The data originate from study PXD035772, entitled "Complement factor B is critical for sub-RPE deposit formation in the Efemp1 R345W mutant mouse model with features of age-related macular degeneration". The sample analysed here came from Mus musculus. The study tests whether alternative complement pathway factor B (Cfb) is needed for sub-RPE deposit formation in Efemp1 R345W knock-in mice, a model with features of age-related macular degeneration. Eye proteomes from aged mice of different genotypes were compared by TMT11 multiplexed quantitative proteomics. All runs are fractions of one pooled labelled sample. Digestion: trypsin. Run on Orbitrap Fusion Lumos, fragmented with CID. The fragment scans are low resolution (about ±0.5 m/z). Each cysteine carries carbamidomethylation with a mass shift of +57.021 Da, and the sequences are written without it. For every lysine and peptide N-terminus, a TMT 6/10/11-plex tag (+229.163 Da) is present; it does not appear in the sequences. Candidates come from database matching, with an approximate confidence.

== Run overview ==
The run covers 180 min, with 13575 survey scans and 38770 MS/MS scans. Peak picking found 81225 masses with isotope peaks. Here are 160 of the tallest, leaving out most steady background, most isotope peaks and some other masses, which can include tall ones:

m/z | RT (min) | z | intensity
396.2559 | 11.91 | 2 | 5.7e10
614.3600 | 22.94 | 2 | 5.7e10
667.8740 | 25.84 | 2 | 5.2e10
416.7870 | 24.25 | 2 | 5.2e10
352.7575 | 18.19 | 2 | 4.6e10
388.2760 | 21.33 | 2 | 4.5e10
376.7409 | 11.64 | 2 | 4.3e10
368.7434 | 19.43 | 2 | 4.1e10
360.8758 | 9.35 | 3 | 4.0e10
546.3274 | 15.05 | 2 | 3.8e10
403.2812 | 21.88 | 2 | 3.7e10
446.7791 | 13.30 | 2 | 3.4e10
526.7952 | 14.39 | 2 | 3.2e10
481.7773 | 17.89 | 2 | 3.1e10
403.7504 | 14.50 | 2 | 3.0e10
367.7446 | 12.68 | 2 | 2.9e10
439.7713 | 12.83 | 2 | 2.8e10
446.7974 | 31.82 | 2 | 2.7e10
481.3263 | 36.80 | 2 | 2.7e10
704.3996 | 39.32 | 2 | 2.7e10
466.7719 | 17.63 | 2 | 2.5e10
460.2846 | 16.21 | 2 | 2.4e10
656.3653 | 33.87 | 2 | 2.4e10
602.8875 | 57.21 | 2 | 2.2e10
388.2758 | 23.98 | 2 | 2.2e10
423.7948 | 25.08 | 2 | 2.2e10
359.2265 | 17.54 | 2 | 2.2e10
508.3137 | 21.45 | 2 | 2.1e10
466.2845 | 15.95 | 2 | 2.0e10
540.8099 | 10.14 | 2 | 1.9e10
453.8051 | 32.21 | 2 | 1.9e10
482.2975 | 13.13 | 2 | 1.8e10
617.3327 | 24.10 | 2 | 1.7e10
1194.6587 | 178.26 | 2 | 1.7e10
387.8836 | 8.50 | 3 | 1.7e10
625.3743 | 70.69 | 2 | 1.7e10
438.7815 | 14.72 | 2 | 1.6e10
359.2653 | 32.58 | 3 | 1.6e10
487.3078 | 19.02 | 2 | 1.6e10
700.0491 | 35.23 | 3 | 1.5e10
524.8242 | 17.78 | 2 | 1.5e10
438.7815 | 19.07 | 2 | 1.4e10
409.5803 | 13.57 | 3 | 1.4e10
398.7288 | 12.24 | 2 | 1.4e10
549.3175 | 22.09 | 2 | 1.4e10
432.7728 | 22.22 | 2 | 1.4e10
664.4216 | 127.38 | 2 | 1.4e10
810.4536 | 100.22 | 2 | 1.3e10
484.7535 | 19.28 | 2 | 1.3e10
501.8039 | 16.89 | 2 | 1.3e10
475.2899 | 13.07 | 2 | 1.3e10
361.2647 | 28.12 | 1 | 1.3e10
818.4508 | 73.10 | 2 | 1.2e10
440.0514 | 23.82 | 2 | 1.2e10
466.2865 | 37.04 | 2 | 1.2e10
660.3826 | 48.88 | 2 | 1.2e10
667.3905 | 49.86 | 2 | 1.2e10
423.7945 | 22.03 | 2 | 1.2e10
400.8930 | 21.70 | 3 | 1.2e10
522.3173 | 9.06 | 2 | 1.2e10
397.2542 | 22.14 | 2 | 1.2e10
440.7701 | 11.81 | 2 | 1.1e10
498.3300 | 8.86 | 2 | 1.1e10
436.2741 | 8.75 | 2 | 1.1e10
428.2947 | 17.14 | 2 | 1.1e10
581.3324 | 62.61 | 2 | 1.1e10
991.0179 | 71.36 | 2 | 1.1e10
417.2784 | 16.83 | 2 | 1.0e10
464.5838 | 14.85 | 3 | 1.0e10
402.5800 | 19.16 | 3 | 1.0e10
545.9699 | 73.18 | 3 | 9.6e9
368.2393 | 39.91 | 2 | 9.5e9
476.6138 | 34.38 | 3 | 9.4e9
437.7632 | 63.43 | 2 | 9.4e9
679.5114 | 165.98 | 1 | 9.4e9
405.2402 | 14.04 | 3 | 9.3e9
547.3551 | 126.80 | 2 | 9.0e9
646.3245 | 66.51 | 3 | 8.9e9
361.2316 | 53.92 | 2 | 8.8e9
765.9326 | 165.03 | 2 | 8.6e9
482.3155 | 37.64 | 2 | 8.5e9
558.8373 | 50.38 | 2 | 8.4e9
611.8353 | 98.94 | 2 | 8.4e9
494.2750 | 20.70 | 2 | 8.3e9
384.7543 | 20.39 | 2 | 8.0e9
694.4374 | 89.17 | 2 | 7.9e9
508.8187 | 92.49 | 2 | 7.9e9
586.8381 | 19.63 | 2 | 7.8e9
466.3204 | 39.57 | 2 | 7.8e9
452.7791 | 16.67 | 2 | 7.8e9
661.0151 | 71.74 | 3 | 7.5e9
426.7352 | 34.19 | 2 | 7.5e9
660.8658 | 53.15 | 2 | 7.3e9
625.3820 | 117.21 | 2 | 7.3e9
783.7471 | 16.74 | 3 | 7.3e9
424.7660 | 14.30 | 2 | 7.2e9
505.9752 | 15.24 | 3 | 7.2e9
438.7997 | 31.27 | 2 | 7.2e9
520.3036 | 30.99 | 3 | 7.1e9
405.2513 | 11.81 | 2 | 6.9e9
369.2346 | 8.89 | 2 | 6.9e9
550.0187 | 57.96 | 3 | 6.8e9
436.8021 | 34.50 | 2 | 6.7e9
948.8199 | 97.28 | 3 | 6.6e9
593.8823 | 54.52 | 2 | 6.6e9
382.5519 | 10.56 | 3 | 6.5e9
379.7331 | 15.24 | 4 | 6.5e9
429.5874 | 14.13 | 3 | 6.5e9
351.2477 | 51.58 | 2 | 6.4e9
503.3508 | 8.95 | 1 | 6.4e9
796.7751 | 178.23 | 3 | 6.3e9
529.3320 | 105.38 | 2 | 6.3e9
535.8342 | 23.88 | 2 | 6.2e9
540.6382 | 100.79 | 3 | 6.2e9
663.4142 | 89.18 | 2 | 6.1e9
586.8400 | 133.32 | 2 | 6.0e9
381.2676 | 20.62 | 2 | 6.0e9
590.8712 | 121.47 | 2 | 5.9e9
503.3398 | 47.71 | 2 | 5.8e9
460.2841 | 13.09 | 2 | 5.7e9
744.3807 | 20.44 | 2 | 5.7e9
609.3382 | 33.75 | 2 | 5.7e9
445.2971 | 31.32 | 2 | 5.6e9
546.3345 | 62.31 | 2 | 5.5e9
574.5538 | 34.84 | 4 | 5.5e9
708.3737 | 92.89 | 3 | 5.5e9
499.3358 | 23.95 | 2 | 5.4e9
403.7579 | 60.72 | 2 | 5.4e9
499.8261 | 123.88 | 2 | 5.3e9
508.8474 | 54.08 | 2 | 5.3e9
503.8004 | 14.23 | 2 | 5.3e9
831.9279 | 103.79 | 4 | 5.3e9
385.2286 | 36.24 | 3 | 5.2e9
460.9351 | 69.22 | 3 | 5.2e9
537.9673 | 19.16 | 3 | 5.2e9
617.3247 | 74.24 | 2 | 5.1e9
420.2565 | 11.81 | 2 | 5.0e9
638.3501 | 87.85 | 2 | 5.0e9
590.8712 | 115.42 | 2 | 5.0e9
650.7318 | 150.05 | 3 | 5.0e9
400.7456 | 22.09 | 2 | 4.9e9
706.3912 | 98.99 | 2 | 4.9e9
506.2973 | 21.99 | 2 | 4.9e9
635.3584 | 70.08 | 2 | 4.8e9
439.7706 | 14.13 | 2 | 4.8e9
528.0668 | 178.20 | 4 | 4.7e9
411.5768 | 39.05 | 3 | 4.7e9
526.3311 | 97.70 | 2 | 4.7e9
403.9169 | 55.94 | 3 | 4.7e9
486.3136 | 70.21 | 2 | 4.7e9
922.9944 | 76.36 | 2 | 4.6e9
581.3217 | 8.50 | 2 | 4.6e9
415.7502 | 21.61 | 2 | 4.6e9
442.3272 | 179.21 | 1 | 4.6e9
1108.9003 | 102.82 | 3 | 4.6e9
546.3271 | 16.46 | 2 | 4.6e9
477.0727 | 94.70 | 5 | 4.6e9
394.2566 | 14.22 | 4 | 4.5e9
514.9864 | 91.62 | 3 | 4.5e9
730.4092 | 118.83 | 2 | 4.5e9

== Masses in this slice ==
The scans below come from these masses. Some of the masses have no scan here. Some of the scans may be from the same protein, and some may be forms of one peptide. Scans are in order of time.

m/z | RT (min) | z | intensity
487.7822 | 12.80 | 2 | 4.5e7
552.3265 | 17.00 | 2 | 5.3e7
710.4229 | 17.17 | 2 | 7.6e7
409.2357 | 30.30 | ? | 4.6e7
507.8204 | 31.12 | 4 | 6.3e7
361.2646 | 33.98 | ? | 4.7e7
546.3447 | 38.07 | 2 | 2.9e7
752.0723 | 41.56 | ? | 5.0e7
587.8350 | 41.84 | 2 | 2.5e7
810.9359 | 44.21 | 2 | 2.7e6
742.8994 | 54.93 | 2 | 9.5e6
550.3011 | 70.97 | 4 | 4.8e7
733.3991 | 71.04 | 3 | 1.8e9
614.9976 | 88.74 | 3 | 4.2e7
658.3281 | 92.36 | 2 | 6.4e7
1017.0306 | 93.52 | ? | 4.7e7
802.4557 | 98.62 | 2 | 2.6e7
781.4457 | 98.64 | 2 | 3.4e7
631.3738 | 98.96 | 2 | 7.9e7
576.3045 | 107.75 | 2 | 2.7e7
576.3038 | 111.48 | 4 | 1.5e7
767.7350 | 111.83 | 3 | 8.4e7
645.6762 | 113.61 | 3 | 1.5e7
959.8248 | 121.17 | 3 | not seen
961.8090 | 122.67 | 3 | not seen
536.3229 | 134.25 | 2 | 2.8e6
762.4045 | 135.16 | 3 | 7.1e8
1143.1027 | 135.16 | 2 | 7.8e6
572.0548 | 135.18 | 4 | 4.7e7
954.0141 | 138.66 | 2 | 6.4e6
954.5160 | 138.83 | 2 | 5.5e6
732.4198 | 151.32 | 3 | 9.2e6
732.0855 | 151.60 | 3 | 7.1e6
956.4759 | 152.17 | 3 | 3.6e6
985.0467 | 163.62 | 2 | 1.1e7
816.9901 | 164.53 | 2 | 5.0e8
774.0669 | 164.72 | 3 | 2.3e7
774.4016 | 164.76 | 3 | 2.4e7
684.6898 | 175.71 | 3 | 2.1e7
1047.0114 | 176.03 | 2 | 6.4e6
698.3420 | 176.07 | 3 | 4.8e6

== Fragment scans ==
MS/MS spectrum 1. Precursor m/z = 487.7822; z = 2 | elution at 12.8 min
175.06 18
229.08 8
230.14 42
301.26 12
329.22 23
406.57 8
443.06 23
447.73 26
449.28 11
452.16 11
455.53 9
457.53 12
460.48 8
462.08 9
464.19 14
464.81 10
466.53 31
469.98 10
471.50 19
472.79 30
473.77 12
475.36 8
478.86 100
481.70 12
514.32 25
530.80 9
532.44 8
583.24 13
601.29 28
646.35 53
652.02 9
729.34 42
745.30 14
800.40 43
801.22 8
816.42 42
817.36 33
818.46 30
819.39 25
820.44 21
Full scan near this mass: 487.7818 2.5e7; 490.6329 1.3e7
Peaks accounted for:
mz,ion
175.06,y1+
229.08,y2-NH3+
301.26,a1+
329.22,b1+
478.86,prec-H2O++
514.32,b3+
583.24,b4-H2O+
601.29,b4+
646.35,y6+
729.34,b5+
800.40,b6+
801.22,b6+ isotope
Plausible peptides:
1. VNASQAR (0.99)
Protein: F-box/LRR-repeat protein 4 (Fbxl4, Q8BH70)

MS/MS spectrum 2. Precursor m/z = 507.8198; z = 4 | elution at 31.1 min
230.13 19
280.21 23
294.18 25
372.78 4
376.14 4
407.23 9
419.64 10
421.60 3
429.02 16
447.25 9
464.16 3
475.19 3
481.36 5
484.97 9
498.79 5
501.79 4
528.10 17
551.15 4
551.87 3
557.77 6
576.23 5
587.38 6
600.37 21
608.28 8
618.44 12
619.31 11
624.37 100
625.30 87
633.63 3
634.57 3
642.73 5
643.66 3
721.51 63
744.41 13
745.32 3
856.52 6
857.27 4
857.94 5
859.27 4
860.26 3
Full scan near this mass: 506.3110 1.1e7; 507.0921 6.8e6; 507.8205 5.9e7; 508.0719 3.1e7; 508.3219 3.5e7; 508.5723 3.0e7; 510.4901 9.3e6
Peaks accounted for:
mz,ion
294.18,b1++
372.78,y5++
376.14,y1+
407.23,b3++
429.02,b5+++
447.25,y2+
484.97,b7+++
528.10,b8+++
576.23,y3+
587.38,b1+
608.28,y7++
721.51,y9++
744.41,y5+
745.32,y5+ isotope
Plausible peptides:
1. KPENKPAEAK (0.98)
Protein: Gamma-aminobutyric acid receptor subunit alpha-2 (Gabra2, P26048)

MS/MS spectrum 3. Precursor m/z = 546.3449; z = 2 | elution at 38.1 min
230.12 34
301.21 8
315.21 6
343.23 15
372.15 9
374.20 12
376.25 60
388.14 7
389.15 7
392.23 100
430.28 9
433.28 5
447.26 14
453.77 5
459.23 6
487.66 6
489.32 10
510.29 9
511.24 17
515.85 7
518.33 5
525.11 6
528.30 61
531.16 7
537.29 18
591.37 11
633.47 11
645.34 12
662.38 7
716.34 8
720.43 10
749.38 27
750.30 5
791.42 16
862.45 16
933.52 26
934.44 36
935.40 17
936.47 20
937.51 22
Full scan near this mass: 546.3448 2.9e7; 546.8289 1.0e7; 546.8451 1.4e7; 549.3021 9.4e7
Peaks accounted for:
mz,ion
315.21,a1+
343.23,b1+
376.25,y1+
430.28,b2+
447.26,y2+
537.29,prec-H2O++
591.37,y4+
645.34,b5+
662.38,y5+
716.34,b6+
749.38,y6+
750.30,y6+ isotope
Plausible peptides:
1. LSAGSAK (0.70)
2. something else (0.30)
Protein: Microtubule-associated serine/threonine-protein kinase 4 (Mast4, Q811L6), if the peptide is right

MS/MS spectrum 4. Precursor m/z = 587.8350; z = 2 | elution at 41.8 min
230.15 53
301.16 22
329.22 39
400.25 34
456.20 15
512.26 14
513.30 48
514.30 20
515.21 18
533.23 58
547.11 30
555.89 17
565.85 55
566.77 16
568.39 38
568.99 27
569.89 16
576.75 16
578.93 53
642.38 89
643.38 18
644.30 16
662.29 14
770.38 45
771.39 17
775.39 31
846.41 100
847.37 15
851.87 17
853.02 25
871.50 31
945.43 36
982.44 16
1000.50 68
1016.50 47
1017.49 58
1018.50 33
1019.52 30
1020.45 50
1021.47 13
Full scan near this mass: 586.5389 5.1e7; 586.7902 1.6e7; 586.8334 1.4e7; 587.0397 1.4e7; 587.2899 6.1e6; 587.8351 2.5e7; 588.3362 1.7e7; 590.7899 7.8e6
Peaks accounted for:
mz,ion
301.16,a1+
329.22,b1+
400.25,b2+
513.30,b3+
514.30,b3+ isotope
533.23,y4+
578.93,prec-H2O++
642.38,b4+
643.38,b4+ isotope
662.29,y5+
770.38,b5+
771.39,b5+ isotope
775.39,y6+
846.41,y7+
847.37,y7+ isotope
871.50,b6+
982.44,b7-H2O+
1000.50,b7+
Plausible peptides:
1. VALEQTER (0.99)
Protein: Myosin, heavy polypeptide 13, skeletal muscle (Myh13, B1AR69)

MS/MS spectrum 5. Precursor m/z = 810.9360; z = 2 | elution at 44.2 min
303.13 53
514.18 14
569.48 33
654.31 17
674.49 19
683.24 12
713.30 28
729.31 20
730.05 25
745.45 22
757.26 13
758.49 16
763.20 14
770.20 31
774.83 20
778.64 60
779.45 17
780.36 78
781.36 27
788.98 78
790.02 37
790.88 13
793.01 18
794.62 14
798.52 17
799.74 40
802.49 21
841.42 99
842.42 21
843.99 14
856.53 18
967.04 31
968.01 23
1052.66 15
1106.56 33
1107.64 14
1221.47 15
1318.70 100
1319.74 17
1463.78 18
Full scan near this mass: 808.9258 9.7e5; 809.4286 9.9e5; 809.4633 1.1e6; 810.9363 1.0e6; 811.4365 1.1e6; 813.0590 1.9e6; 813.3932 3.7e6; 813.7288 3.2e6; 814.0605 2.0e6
Peaks accounted for:
mz,ion
303.13,y2+
514.18,b3+
683.24,y6+
713.30,b5+
780.36,y7+
781.36,y7+ isotope
841.42,b6+
842.42,b6+ isotope
1106.56,b9+
1221.47,y11+
1318.70,b11+
1319.74,b11+ isotope
Plausible peptides:
1. GLNAQQPPAPDQR (0.99)
Protein: Pseudouridylate synthase TRUB2, mitochondrial (Trub2, Q91WG3)

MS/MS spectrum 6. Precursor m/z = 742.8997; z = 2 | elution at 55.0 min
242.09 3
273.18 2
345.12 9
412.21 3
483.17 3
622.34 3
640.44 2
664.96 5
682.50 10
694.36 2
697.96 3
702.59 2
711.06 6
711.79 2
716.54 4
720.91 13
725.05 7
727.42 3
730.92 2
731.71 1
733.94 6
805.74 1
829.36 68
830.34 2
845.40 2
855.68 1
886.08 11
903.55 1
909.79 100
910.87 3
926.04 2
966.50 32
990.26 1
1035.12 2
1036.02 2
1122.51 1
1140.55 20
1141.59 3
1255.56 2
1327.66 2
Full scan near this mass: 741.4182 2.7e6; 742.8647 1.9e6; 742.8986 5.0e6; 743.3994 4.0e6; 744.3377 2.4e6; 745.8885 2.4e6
Peaks accounted for:
mz,ion
345.12,b1+
412.21,y4-H2O+
622.34,y6-H2O+
727.42,y7+
733.94,prec-H2O++
845.40,b6+
1140.55,y11+
1141.59,y11+ isotope
Plausible peptides:
1. DPSQTSPLGTPR (0.90)
Protein: Pleckstrin homology domain-containing family A member 6 (Plekha6, Q7TQG1)

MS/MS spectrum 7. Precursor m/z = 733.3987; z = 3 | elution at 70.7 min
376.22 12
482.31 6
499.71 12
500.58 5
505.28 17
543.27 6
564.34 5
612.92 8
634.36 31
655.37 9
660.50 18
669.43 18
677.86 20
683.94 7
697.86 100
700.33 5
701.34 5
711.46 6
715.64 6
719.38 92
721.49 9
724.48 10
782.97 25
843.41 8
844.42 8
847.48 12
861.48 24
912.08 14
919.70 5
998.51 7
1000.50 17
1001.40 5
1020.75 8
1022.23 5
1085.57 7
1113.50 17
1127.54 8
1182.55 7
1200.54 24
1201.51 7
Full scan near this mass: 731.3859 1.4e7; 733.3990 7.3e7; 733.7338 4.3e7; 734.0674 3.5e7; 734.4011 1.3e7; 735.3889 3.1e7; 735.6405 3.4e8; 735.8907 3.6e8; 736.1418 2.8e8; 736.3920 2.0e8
Peaks accounted for:
mz,ion
376.22,y1+
499.71,y6++
505.28,y2+
543.27,y7++
634.36,y3+
655.37,y9-H2O++
660.50,b10-H2O++
669.43,b10++
683.94,y10-H2O++
700.33,b4+
724.48,b11-H2O++
782.97,b12++
844.42,y5-NH3+
847.48,b13++
861.48,y5+
912.08,b14++
998.51,y6+
1000.50,b7+
1001.40,b7+ isotope
1085.57,y7+
1113.50,b8+
1182.55,b9-H2O+
1200.54,b9+
1201.51,b9+ isotope
Plausible peptides:
1. LQTQNGELSHQVEEK (0.99)
Protein: Myosin, heavy polypeptide 13, skeletal muscle (Myh13, B1AR69)

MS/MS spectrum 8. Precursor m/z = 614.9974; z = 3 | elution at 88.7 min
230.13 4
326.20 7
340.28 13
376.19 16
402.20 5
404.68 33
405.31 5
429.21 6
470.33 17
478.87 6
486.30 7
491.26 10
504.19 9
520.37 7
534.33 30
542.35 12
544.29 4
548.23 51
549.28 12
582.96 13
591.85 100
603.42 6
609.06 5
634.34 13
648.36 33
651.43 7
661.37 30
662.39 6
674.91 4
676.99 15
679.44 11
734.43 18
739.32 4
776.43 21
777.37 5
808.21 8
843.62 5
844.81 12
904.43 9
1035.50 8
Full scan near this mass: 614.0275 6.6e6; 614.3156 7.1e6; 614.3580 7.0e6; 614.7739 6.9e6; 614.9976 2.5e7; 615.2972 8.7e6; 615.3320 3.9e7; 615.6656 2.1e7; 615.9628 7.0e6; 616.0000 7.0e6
Peaks accounted for:
mz,ion
340.28,b4++
376.19,y1+
404.68,b5++
429.21,b2+
470.33,b6++
491.26,y2+
534.33,b7++
542.35,b3+
548.23,y3+
549.28,y3+ isotope
582.96,y8++ or b8-H2O++
591.85,b8++
609.06,prec-H2O+++
648.36,b9++
661.37,y4+
676.99,b10++
679.44,b4+
734.43,b11++
776.43,y5+
777.37,y5+ isotope
904.43,y6+
1035.50,y7+
Plausible peptides:
1. AQIHEMQDLGDK (0.99)
Protein: Lon protease homolog, mitochondrial (Lonp1, Q8CGK3)

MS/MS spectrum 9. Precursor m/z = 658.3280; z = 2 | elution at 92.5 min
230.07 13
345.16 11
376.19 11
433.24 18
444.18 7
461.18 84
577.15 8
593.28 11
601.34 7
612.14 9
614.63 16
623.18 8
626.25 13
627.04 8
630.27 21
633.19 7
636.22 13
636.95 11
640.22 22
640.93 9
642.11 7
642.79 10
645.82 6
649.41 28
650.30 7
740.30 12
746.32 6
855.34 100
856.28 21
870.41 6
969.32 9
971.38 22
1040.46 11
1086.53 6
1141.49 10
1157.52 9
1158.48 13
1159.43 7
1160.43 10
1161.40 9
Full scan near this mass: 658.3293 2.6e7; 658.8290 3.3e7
Peaks accounted for:
mz,ion
345.16,b1+
444.18,y4-NH3+
461.18,y4+
593.28,b3+
649.41,prec-H2O++
740.30,b4+
855.34,b5+
856.28,b5+ isotope
870.41,y7+
969.32,b6+
971.38,y8+
1040.46,b7+
1141.49,b8+
Plausible peptides:
1. DTFFDNATR (0.99)
Protein: Anoctamin-2 (Ano2, Q8CFW1)

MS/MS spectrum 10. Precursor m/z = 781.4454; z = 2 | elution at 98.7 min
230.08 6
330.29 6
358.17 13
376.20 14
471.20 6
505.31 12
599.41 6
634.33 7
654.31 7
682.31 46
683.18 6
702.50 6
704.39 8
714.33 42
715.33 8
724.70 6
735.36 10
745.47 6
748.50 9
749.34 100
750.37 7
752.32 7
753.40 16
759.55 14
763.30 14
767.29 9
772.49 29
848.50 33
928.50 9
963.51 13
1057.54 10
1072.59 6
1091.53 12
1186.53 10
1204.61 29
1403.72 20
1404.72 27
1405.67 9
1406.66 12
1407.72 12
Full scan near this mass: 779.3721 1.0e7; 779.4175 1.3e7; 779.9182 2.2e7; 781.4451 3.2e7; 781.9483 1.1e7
Peaks accounted for:
mz,ion
330.29,a1+
358.17,b1+
376.20,y1+
471.20,b2+
505.31,y2+
599.41,b3+
634.33,y3+
714.33,b4+
715.33,b4+ isotope
735.36,y4+
772.49,prec-H2O++
848.50,y5+
928.50,b6+
963.51,y6+
1057.54,b7+
1091.53,y7+
1186.53,b8+
1204.61,y8+
Plausible peptides:
1. QLQDLTEEK (0.99)
Protein: ERC protein 2 (Erc2, Q6PH08)

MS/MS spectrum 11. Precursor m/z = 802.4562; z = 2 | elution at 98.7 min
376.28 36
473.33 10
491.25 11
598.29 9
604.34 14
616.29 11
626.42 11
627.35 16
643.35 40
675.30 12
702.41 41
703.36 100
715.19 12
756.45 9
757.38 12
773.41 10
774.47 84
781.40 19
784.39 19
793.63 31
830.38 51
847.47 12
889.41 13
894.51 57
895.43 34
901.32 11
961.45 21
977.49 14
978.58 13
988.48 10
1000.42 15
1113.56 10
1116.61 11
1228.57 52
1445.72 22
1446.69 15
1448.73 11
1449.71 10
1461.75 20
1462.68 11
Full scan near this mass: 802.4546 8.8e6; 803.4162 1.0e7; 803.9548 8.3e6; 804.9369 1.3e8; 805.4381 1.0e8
Peaks accounted for:
mz,ion
376.28,y1+
491.25,y2+
598.29,b4-H2O+
604.34,y3+
616.29,b4+
703.36,y4+
715.19,b5+
756.45,y5-H2O+
757.38,y5-NH3+
774.47,y5+
793.63,prec-H2O++
830.38,b6+
889.41,y6+
901.32,b7+
988.48,y7+
1000.42,b8+
1113.56,b9+
1116.61,y8+
1228.57,b10+
Plausible peptides:
1. NGSQVDAVLDK (0.99)
Protein: Intermembrane lipid transfer protein VPS13C (Vps13c, Q8BX70)

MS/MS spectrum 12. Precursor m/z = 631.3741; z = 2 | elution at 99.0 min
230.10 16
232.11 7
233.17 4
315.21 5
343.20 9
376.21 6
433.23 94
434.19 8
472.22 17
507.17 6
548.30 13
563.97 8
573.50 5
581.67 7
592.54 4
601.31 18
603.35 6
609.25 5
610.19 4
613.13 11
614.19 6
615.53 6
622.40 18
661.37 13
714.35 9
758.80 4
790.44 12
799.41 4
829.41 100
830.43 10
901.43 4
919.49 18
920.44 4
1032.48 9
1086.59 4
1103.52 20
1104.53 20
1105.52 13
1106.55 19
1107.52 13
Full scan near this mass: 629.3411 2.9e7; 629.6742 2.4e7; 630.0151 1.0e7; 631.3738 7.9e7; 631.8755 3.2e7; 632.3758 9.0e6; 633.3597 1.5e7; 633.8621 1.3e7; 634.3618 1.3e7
Peaks accounted for:
mz,ion
315.21,a1+
343.20,b1+
376.21,y1+
433.23,y2+
434.19,y2+ isotope
472.22,b2+
548.30,y3+
601.31,b3+
622.40,prec-H2O++
661.37,y4+
714.35,b4+
790.44,y5+
829.41,b5+
830.43,b5+ isotope
901.43,y6-H2O+
919.49,y6+
920.44,y6+ isotope
Plausible peptides:
1. LEELDGK (0.99)
Protein: EMILIN-2 (Emilin2, Q8K482)

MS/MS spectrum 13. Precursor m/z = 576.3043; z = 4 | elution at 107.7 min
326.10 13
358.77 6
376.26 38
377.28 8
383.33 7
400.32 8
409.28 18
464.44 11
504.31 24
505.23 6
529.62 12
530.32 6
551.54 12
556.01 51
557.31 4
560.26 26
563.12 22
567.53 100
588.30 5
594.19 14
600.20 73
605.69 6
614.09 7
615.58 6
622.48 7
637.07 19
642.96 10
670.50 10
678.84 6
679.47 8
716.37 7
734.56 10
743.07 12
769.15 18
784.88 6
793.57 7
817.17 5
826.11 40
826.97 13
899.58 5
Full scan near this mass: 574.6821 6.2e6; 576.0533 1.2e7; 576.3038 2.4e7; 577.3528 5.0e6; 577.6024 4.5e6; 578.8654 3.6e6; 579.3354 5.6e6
Peaks accounted for:
mz,ion
376.26,y1+
377.28,y1+ isotope
383.33,y4++
409.28,b5++ or y8-H2O+++
504.31,y2+
505.23,y2+ isotope
529.62,y11+++ or b7++
560.26,a3+
588.30,b3+
622.48,y8++
678.84,y9++
716.37,b4+
743.07,y10++
769.15,b11++
793.57,y11++
826.11,b12++
899.58,b13++
Plausible peptides:
1. DDQQTQLIHDLNM[+15.9949]QK picked at isotope +1 (0.99)
Protein: Myosin, heavy polypeptide 13, skeletal muscle (Myh13, B1AR69)

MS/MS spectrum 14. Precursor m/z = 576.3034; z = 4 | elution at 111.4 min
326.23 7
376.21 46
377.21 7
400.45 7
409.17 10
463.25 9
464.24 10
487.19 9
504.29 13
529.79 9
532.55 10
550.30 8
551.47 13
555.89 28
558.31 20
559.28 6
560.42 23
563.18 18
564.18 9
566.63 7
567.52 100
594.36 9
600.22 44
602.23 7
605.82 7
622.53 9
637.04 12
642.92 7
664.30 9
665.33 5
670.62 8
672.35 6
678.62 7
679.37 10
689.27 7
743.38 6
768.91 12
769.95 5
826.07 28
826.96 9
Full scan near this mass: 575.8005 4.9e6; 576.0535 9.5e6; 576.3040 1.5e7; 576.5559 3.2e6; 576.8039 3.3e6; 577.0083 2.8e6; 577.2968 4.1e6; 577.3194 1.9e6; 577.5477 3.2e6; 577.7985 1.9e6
Peaks accounted for:
mz,ion
326.23,y3++
376.21,y1+
377.21,y1+ isotope
504.29,y2+
529.79,b7++
560.42,a3+
622.53,y8++
679.37,y9++
768.91,b11++
826.07,b12++
Plausible peptides:
1. DDQQTQLIHDLNM[+15.9949]QK picked at isotope +1 (0.98)
Protein: Myosin, heavy polypeptide 13, skeletal muscle (Myh13, B1AR69)

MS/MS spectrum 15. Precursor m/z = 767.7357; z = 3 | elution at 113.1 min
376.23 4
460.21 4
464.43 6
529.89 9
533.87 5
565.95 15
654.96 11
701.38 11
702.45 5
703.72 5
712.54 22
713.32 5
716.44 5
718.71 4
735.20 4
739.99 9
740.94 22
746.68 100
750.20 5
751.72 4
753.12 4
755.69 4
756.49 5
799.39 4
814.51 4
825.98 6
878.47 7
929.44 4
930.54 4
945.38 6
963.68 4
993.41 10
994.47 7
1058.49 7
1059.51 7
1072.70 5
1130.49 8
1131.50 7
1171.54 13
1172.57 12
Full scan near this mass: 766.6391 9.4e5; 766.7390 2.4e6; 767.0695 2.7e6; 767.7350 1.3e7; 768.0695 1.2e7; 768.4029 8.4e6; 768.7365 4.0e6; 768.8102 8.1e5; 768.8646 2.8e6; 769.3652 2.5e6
Peaks accounted for:
mz,ion
376.23,y1+
460.21,b2+
529.89,b7++
565.95,y7++
654.96,b9++
712.54,b10++
799.39,b5-H2O+
825.98,b12++
878.47,y5+
945.38,b6+
993.41,y6+
994.47,y6+ isotope
1058.49,b7+
1130.49,y7+
1131.50,y7+ isotope
1171.54,b8+
1172.57,b8+ isotope
Plausible peptides:
1. DDQQTQLIHDLNM[+15.9949]QK (0.99)
Protein: Myosin, heavy polypeptide 13, skeletal muscle (Myh13, B1AR69)

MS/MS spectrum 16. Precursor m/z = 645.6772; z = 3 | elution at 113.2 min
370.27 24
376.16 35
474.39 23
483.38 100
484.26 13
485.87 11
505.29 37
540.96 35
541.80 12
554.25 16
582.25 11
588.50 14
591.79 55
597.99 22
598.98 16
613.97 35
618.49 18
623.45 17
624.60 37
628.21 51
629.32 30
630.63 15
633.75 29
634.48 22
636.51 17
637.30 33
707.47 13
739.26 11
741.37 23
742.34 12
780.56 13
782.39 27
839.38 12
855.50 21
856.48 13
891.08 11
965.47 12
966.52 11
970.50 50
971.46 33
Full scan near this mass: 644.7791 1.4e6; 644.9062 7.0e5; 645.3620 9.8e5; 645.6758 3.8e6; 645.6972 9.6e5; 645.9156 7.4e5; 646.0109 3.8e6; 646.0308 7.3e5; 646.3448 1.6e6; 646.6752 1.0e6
Peaks accounted for:
mz,ion
370.27,y4++
376.16,y1+
483.38,y6++
485.87,b7++
505.29,y2+
540.96,y7++
597.99,y8++
628.21,b4+
739.26,y4+
741.37,b5+
742.34,b5+ isotope
780.56,b12++
855.50,b6+
856.48,b6+ isotope
965.47,y6+
970.50,b7+
971.46,b7+ isotope
Plausible peptides:
1. VAEVLNDPESM[+15.9949]EK (0.99)
Protein: Kinesin light chain 1 (Klc1, O88447)

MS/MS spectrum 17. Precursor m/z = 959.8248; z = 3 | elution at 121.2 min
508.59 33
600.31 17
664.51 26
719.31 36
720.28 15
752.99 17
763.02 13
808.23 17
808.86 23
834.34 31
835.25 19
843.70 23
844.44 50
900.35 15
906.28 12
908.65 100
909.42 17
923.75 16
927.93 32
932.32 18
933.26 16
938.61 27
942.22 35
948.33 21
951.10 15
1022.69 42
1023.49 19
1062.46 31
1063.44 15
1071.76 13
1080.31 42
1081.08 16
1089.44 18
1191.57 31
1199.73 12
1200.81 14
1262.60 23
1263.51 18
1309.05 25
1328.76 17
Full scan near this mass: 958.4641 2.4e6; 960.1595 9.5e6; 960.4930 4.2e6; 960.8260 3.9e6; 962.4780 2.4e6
Peaks accounted for:
mz,ion
508.59,b5++
600.31,b7++
664.51,b8++
719.31,y6+
720.28,y6+ isotope
808.86,b10++
834.34,y7+
835.25,y7+ isotope
844.44,b11++
908.65,b12++
932.32,y16++
1022.69,b14++
1062.46,y9+
1063.44,y9+ isotope
1080.31,b15++
1089.44,y19++
1191.57,y10+
1199.73,b7+
1262.60,y11+
1263.51,y11+ isotope
1309.05,b19++
Plausible peptides:
1. KLEADLAQCQAEVEN[+0.9840]SIQESR (0.95)
Protein: Myosin, heavy polypeptide 13, skeletal muscle (Myh13, B1AR69)

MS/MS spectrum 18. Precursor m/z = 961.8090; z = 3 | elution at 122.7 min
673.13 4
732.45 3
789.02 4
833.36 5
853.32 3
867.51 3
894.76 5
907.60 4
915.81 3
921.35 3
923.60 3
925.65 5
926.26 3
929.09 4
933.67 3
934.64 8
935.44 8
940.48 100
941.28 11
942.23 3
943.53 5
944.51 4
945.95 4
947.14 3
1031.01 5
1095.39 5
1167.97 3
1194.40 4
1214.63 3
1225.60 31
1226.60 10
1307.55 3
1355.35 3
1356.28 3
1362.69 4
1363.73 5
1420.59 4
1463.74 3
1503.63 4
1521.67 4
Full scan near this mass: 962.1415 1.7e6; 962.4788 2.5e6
Peaks accounted for:
mz,ion
732.45,y11++
789.02,y12++
833.36,b7+
867.51,y6+
935.44,b16++
1095.39,b9+
1194.40,b10+
1225.60,y9+
1226.60,y9+ isotope
1307.55,b11+
1362.69,y10+
1420.59,b12+
1463.74,y11+
1503.63,b13-H2O+
1521.67,b13+
Plausible peptides:
1. GAESSGDM[+15.9949]DVLLTHPNFTSESSK (0.90)
Protein: DNA polymerase beta (Polb, Q8K409)

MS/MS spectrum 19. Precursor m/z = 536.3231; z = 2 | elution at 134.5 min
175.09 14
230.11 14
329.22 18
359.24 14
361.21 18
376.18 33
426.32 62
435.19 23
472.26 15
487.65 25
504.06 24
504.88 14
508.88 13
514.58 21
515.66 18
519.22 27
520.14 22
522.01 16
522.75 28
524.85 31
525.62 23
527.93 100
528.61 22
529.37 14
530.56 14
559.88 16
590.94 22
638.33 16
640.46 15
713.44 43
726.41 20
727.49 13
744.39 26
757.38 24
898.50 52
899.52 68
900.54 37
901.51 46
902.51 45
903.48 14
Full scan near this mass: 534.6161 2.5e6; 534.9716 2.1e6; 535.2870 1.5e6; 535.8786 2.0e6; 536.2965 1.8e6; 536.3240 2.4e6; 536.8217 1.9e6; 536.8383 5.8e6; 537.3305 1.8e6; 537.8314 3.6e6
Peaks accounted for:
mz,ion
175.09,y1+
359.24,y3+ or b1+
472.26,b2+ or y4+
713.44,y6+
Plausible peptides:
1. EIQIPSR (0.60)
2. DSPALIAR (0.10)
3. something else (0.30)
Protein: Intermembrane lipid transfer protein VPS13C (Vps13c, Q8BX70), if the peptide is right

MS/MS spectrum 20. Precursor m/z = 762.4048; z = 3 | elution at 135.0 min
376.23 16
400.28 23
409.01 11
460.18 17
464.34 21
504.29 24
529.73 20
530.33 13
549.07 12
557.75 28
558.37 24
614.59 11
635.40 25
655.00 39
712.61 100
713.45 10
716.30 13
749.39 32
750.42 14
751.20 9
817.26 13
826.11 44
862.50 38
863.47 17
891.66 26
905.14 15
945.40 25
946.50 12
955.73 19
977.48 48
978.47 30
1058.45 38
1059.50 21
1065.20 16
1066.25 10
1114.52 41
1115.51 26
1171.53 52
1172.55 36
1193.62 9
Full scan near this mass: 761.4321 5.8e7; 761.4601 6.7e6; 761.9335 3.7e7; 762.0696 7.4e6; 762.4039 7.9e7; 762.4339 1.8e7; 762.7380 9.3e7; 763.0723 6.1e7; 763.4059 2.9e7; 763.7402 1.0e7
Against scan 15, this peptide measures about 15.99 Da lighter. Recurring here: scan 15's b6+, b7+, b7++, b8+, b9++, b10++, b12++ and y1+. Moved by the same mass, divided by the ion's charge: that scan's y5+ to 862.50, y6+ to 977.48, y7+ to 1114.52, y7++ to 557.75.
Peaks accounted for:
mz,ion
376.23,y1+
460.18,b2+
504.29,y2+
529.73,b7++
557.75,y7++
614.59,y8++
635.40,y3+
655.00,b9++
712.61,b10++
716.30,b4+
749.39,y4+
750.42,y4+ isotope
817.26,b5+
826.11,b12++
862.50,y5+
863.47,y5+ isotope
891.66,b13++
945.40,b6+
946.50,b6+ isotope
955.73,b14++
977.48,y6+
978.47,y6+ isotope
1058.45,b7+
1059.50,b7+ isotope
1114.52,y7+
1115.51,y7+ isotope
1171.53,b8+
1172.55,b8+ isotope
Plausible peptides:
1. DDQQTQLIHDLNMQK (0.99)
Protein: Myosin, heavy polypeptide 13, skeletal muscle (Myh13, B1AR69)

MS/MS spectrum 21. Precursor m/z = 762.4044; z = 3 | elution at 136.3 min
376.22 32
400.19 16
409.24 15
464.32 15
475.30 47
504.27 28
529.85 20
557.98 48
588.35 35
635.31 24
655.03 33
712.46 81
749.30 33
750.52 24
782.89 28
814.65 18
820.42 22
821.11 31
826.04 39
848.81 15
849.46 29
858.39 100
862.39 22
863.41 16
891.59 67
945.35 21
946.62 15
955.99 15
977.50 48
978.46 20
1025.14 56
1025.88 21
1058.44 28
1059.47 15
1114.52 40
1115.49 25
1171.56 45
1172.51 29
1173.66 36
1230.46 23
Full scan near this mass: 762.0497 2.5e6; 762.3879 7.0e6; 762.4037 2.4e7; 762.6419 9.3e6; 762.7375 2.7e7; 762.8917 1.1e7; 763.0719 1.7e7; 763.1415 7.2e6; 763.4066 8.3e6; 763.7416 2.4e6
Same precursor as scan 20. Recurring here: that scan's y1+, y2+, y3+, y4+, y5+, y6+, y7+ and y7++.
Peaks accounted for:
mz,ion
376.22,y1+
409.24,b5++
504.27,y2+
529.85,b7++
557.98,y7++
588.35,b3+
635.31,y3+
655.03,b9++
712.46,b10++
749.30,y4+
826.04,b12++
849.46,y12++
862.39,y5+
863.41,y5+ isotope
891.59,b13++
945.35,b6+
946.62,b14-H2O++
977.50,y6+
978.46,y6+ isotope
1058.44,b7+
1059.47,b7+ isotope
1114.52,y7+
1115.49,y7+ isotope
1171.56,b8+
1172.51,b8+ isotope
Plausible peptides:
1. DDQQTQLIHDLNMQK (0.99)
Protein: Myosin, heavy polypeptide 13, skeletal muscle (Myh13, B1AR69)

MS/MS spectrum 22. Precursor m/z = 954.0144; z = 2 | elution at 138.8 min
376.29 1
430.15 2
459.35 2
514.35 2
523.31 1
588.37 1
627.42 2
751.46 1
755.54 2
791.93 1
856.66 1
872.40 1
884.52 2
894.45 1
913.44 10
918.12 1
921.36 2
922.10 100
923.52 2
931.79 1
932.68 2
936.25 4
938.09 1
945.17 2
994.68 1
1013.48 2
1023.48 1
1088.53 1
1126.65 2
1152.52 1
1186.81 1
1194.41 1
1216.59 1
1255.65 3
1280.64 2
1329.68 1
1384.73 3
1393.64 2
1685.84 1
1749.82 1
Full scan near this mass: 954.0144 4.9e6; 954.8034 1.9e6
Peaks accounted for:
mz,ion
376.29,y1+
514.35,b3+
523.31,y2+
627.42,b4+
884.52,b6+
894.45,y5+
1013.48,b7+
1126.65,b8+
1255.65,b9+
1384.73,b10+
Plausible peptides:
1. NGLLQEELEEM[+15.9949]K (0.90)
Protein: Myosin, heavy polypeptide 13, skeletal muscle (Myh13, B1AR69)

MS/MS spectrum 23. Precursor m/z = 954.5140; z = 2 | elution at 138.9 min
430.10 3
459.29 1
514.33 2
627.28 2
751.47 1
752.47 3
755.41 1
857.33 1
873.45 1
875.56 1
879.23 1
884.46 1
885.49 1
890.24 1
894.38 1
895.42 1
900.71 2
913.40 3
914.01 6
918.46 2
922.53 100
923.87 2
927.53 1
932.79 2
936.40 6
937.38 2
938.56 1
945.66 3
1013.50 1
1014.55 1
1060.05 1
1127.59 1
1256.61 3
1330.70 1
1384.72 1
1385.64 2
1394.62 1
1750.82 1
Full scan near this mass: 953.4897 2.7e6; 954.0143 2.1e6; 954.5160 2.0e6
Peaks accounted for:
mz,ion
755.41,b5+
884.46,b6+
1013.50,b7+
1014.55,b7+ isotope
Plausible peptides:
1. NGLLQEELEEM[+15.9949]K picked at isotope +1 (0.85)
2. something else (0.15)
Protein: Myosin, heavy polypeptide 13, skeletal muscle (Myh13, B1AR69)

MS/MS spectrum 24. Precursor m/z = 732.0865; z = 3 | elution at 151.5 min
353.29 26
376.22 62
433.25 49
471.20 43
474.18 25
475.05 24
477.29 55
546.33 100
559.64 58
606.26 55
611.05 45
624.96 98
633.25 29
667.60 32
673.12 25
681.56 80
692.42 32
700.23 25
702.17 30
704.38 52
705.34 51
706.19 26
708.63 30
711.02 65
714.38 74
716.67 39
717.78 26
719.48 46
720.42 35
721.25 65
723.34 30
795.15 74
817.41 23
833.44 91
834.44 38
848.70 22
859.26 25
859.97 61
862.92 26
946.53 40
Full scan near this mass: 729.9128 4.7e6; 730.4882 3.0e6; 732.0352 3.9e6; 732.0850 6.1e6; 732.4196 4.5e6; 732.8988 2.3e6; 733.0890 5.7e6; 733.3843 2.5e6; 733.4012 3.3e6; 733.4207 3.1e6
Peaks accounted for:
mz,ion
353.29,b4++
376.22,y1+
471.20,b2+
474.18,b6++ or y6++
477.29,y2+
559.64,b8++
606.26,y3+
624.96,y9++ or b9++
681.56,b10++
719.48,y4+
795.15,b12++
833.44,y5+
834.44,y5+ isotope
859.26,b13++
862.92,y13++
946.53,y6+ or b6+
Plausible peptides:
1. QIPHIQGNMINLETK (0.99)
Protein: Solute carrier family 15 member 2 (Slc15a2, Q9ES07)

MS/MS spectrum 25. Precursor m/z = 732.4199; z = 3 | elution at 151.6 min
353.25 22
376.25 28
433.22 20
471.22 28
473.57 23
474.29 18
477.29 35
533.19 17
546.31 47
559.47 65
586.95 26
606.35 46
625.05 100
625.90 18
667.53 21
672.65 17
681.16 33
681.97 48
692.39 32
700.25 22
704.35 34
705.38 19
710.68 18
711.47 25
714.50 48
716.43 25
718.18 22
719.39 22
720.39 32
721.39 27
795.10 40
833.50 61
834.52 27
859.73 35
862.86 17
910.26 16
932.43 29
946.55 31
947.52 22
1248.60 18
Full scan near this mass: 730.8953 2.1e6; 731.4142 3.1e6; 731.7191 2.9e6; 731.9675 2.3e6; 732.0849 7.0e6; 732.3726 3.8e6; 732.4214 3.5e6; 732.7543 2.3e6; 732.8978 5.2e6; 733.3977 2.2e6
Peaks accounted for:
mz,ion
353.25,b4++
376.25,y1+
471.22,b2+
477.29,y2+
559.47,b8++
606.35,y3+
625.05,y9++ or b9++
681.16,b10++
719.39,y4+
795.10,b12++
833.50,y5+
834.52,y5+ isotope
859.73,b13++
862.86,y13++
910.26,b14++ or y14-H2O++
946.55,y6+ or b6+
1248.60,b9+ or y9+
Plausible peptides:
1. QIPHIQGNMINLETK picked at isotope +1 (0.98)
Protein: Solute carrier family 15 member 2 (Slc15a2, Q9ES07)

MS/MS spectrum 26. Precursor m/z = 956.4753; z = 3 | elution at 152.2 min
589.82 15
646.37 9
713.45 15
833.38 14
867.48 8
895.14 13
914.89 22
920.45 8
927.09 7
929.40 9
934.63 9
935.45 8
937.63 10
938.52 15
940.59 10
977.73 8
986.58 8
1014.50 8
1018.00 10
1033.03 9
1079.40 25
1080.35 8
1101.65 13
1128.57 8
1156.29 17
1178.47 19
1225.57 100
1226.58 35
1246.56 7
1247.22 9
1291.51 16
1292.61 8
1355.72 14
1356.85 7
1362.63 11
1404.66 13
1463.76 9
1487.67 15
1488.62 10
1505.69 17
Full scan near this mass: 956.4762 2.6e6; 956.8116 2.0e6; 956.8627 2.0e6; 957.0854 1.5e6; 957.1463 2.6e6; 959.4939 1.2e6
Against scan 18, this peptide measures about 16.00 Da lighter. Shared peaks include that scan's b7+, y6+, y9+, y10+ and y11+. Shifted by that mass: that scan's b9+ to 1079.40, b10+ to 1178.47, b12+ to 1404.66, b13+ to 1505.69.
Peaks accounted for:
mz,ion
646.37,b11++
833.38,b7+
867.48,y6+
895.14,y14++
1014.50,y7+
1018.00,y16++
1079.40,b9+
1080.35,b9+ isotope
1128.57,y8+
1178.47,b10+
1225.57,y9+
1226.58,y9+ isotope
1291.51,b11+ or y22++
1362.63,y10+
1404.66,b12+
1463.76,y11+
1487.67,b13-H2O+
1488.62,b13-H2O+ isotope
1505.69,b13+
Plausible peptides:
1. GAESSGDMDVLLTHPNFTSESSK (0.99)
Protein: DNA polymerase beta (Polb, Q8K409)

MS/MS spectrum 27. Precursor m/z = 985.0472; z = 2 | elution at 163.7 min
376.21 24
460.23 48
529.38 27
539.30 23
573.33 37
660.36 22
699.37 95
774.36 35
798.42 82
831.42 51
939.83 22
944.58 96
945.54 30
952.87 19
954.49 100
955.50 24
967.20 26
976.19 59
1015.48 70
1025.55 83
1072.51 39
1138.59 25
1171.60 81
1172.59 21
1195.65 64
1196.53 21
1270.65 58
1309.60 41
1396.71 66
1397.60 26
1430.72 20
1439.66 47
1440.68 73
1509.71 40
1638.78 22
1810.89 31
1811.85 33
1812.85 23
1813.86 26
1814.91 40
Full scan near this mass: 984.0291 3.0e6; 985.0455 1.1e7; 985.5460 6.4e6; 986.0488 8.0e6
Peaks accounted for:
mz,ion
376.21,y1+
460.23,b2+
539.30,y2+
573.33,b3+
660.36,b4+
699.37,y3+
774.36,b5+
798.42,y4+
831.42,b6+
944.58,b7+
945.54,b7+ isotope
954.49,y6+
955.50,y6+ isotope
976.19,prec-H2O++
1015.48,b8+
1025.55,y7+
1072.51,b9+
1138.59,y8+
1171.60,b10+
1172.59,b10+ isotope
1195.65,y9+
1196.53,y9+ isotope
1270.65,b11+
1309.60,y10+
1396.71,y11+
1397.60,y11+ isotope
1430.72,b12+
1509.71,y12+
1638.78,y13+
Plausible peptides:
1. TELSNGLAGVVCYK (0.99)
Protein: Complement factor I (Cfi, Q61129)

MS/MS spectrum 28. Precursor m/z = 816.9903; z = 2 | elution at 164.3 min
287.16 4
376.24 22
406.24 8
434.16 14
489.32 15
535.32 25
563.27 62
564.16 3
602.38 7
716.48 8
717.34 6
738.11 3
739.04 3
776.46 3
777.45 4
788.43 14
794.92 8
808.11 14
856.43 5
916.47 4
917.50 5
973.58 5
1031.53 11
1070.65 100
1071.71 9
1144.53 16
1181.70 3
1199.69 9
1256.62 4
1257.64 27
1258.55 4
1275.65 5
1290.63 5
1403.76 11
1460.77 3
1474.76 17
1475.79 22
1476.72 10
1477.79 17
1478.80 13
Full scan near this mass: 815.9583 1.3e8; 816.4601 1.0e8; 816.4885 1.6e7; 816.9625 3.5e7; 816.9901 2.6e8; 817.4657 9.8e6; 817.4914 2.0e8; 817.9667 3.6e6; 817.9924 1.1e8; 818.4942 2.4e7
Peaks accounted for:
mz,ion
287.16,b1+
376.24,y1+
406.24,a2+
434.16,b2+
489.32,y2+
535.32,a3+
563.27,b3+
564.16,b3+ isotope
602.38,y3+
716.48,y4+
717.34,b5+
788.43,a6+
808.11,prec-H2O++
916.47,y6+
917.50,b7+
973.58,y7+
1031.53,b8+
1070.65,y8+
1071.71,y8+ isotope
1144.53,b9+
1181.70,y9-H2O+
1199.69,y9+
1257.64,b10+
1258.55,b10+ isotope
Plausible peptides:
1. GFEPGVTNILK (0.99)
Protein: Periostin (Postn, Q62009)

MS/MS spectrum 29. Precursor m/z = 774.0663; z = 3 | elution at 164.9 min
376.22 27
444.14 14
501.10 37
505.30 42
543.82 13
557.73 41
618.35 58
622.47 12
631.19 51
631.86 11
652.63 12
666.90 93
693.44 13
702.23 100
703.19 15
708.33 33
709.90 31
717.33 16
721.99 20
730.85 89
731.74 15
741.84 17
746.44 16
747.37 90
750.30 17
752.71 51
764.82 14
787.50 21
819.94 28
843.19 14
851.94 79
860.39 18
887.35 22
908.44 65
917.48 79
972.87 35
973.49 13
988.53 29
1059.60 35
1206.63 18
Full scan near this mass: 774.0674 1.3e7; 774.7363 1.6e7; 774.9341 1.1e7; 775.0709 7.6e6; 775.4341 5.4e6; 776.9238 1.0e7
Peaks accounted for:
mz,ion
376.22,y1+
444.14,b5++
501.10,b6++
505.30,y2+
557.73,b7++
618.35,y3+
622.47,b8-H2O++
631.19,b8++
666.90,b9++
693.44,b10-H2O++
702.23,b10++
717.33,y11++
721.99,b11-H2O++
730.85,b11++
747.37,y4+
750.30,b4+
787.50,b12++
851.94,b13++
860.39,y5+
887.35,b5+
908.44,b14++
917.48,y6+
972.87,b15++
988.53,y7+
1059.60,y8+
1206.63,y9+
Plausible peptides:
1. DEFEHNLM[+15.9949]AAGLELEK (0.99)
Protein: Anoctamin-2 (Ano2, Q8CFW1)

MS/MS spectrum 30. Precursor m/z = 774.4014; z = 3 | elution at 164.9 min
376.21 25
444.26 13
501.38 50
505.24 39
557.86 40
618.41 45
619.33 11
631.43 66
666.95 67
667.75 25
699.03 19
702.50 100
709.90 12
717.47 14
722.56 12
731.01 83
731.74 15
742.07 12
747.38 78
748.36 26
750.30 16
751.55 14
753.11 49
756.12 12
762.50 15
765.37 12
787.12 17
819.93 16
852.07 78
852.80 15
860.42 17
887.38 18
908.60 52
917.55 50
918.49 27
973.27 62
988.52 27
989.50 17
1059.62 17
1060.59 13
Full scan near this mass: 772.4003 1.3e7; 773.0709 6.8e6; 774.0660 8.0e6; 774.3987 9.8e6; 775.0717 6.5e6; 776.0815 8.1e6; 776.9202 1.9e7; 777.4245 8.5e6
Peaks accounted for:
mz,ion
376.21,y1+
444.26,b5++
501.38,b6++
505.24,y2+
557.86,b7++
618.41,y3+
619.33,y3+ isotope
631.43,b8++
666.95,b9++
702.50,b10++
717.47,y11++
731.01,b11++
747.38,y4+
748.36,y4+ isotope
750.30,b4+
852.07,b13++
860.42,y5+
887.38,b5+
908.60,b14++
917.55,y6+
918.49,y6+ isotope
973.27,b15++
988.52,y7+
989.50,y7+ isotope
1059.62,y8+
1060.59,y8+ isotope
Plausible peptides:
1. DEFEHNLM[+15.9949]AAGLELEK picked at isotope +1 (0.99)
Protein: Anoctamin-2 (Ano2, Q8CFW1)

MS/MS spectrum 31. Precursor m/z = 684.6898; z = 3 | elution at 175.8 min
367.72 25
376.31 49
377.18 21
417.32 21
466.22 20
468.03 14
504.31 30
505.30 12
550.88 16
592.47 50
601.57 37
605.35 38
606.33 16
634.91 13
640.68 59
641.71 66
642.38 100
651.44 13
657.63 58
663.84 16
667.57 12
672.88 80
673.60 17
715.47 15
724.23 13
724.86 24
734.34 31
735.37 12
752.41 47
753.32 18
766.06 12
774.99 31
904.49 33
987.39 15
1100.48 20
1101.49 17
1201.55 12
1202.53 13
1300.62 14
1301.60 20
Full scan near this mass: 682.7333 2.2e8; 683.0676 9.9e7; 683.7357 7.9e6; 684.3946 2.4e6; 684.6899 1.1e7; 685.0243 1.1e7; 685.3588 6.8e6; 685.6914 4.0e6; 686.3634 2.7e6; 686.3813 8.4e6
Peaks accounted for:
mz,ion
376.31,y1+
504.31,y2+
505.30,y2+ isotope
550.88,b7++
592.47,b8-H2O++
601.57,b8++
605.35,y3+
606.33,y3+ isotope
641.71,b9-H2O++
715.47,b10-H2O++
724.23,b10++
734.34,y4-H2O+
752.41,y4+
753.32,y4+ isotope
766.06,b11-H2O++
774.99,b11++
987.39,b6+
1100.48,b7+
1101.49,b7+ isotope
1201.55,b8+
1300.62,b9+
Plausible peptides:
1. M[+15.9949]NFSDFLTVM[+15.9949]TQK (0.99)
Protein: Centrin-2 (Cetn2, Q9R1K9)

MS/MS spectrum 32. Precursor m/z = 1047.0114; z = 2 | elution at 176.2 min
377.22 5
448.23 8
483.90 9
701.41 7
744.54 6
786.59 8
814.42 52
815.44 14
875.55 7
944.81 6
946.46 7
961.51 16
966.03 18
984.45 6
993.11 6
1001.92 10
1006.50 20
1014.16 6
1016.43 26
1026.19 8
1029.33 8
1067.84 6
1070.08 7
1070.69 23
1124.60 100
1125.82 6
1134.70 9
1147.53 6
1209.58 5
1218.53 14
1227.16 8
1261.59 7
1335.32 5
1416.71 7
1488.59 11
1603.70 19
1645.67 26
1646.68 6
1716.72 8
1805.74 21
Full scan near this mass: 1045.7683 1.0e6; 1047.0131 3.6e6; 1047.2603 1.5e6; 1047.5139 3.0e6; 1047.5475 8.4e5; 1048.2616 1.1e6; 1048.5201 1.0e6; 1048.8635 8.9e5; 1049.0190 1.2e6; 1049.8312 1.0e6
Peaks accounted for:
mz,ion
377.22,b1+
448.23,b2+
701.41,y6-NH3+
814.42,y14-H2O++ or y7-H2O+
875.55,b6+
946.46,b7+
961.51,y8+
1147.53,y9+
1218.53,y10+
1261.59,b9+
1488.59,b11+
1603.70,b12+
1645.67,y14+
1646.68,y14+ isotope
1716.72,y15+
1805.74,b14+
Plausible peptides:
1. FAPSNEAWENLDSDIR (0.99)
Protein: Periostin (Postn, Q62009)

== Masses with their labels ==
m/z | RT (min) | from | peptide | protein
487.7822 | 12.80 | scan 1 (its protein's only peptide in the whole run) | VNASQAR | Fbxl4 (rests on one peptide)
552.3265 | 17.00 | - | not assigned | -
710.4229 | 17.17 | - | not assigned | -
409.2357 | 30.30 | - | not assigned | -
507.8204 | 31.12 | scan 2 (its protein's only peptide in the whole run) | KPENKPAEAK | Gabra2 (rests on one peptide)
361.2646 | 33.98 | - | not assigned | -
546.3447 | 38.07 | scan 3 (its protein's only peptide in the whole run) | LSAGSAK (uncertain) | Mast4, if the peptide is right (rests on one peptide)
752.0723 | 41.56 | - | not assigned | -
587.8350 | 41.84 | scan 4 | VALEQTER | Myh13
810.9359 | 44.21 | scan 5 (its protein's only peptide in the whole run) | GLNAQQPPAPDQR | Trub2 (rests on one peptide)
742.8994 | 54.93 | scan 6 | DPSQTSPLGTPR | Plekha6
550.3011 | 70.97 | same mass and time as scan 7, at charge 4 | LQTQNGELSHQVEEK | Myh13
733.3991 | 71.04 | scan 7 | LQTQNGELSHQVEEK | Myh13
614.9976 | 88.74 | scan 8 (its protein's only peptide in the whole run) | AQIHEMQDLGDK | Lonp1 (rests on one peptide)
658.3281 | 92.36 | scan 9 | DTFFDNATR | Ano2
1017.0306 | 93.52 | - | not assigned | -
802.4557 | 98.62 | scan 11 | NGSQVDAVLDK | Vps13c
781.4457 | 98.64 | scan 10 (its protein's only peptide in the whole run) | QLQDLTEEK | Erc2 (rests on one peptide)
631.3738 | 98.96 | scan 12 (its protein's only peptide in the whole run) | LEELDGK | Emilin2 (rests on one peptide)
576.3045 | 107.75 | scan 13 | DDQQTQLIHDLNM[+15.9949]QK picked at isotope +1 | Myh13
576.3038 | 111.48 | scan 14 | DDQQTQLIHDLNM[+15.9949]QK picked at isotope +1 | Myh13
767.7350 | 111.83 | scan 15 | DDQQTQLIHDLNM[+15.9949]QK | Myh13
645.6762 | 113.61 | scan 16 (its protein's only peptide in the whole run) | VAEVLNDPESM[+15.9949]EK | Klc1 (rests on one peptide)
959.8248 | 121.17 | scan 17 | KLEADLAQCQAEVEN[+0.9840]SIQESR | Myh13
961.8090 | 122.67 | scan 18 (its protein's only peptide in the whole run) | GAESSGDM[+15.9949]DVLLTHPNFTSESSK | Polb (rests on one peptide)
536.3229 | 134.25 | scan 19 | EIQIPSR (uncertain) | Vps13c, if the peptide is right
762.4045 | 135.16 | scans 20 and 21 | DDQQTQLIHDLNMQK | Myh13
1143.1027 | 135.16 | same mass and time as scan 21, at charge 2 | DDQQTQLIHDLNMQK | Myh13
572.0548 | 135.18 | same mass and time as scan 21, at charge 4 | DDQQTQLIHDLNMQK | Myh13
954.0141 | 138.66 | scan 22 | NGLLQEELEEM[+15.9949]K | Myh13
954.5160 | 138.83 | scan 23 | NGLLQEELEEM[+15.9949]K picked at isotope +1 | Myh13
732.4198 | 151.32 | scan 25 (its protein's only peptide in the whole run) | QIPHIQGNMINLETK picked at isotope +1 | Slc15a2 (rests on one peptide)
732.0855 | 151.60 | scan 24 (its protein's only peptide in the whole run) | QIPHIQGNMINLETK | Slc15a2 (rests on one peptide)
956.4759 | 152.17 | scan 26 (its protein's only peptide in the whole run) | GAESSGDMDVLLTHPNFTSESSK | Polb (rests on one peptide)
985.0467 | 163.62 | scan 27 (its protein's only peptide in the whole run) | TELSNGLAGVVCYK | Cfi (rests on one peptide)
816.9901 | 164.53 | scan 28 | GFEPGVTNILK | Postn
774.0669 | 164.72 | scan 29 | DEFEHNLM[+15.9949]AAGLELEK | Ano2
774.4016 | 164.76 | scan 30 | DEFEHNLM[+15.9949]AAGLELEK picked at isotope +1 | Ano2
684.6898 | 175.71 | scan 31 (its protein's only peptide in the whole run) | M[+15.9949]NFSDFLTVM[+15.9949]TQK | Cetn2 (rests on one peptide)
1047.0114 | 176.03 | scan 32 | FAPSNEAWENLDSDIR | Postn
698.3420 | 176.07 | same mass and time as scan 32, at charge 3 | FAPSNEAWENLDSDIR | Postn

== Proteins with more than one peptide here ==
- Scans 4, 7, 13, 14, 15, 17, 20, 21, 22 and 23: 5 peptides of Myosin, heavy polypeptide 13, skeletal muscle (Myh13, B1AR69). These scans cover residues 1267-1281, 1284-1298, 1682-1701 and 1733-1753 of its 1938 residues.
- Scans 9, 29 and 30: 2 peptides of Anoctamin-2 (Ano2, Q8CFW1). These scans cover residues 160-175 and 269-277 of its 1002 residues.
- Scans 28 and 32: 2 peptides of Periostin (Postn, Q62009). These scans cover residues 137-152 and 578-588 of its 838 residues.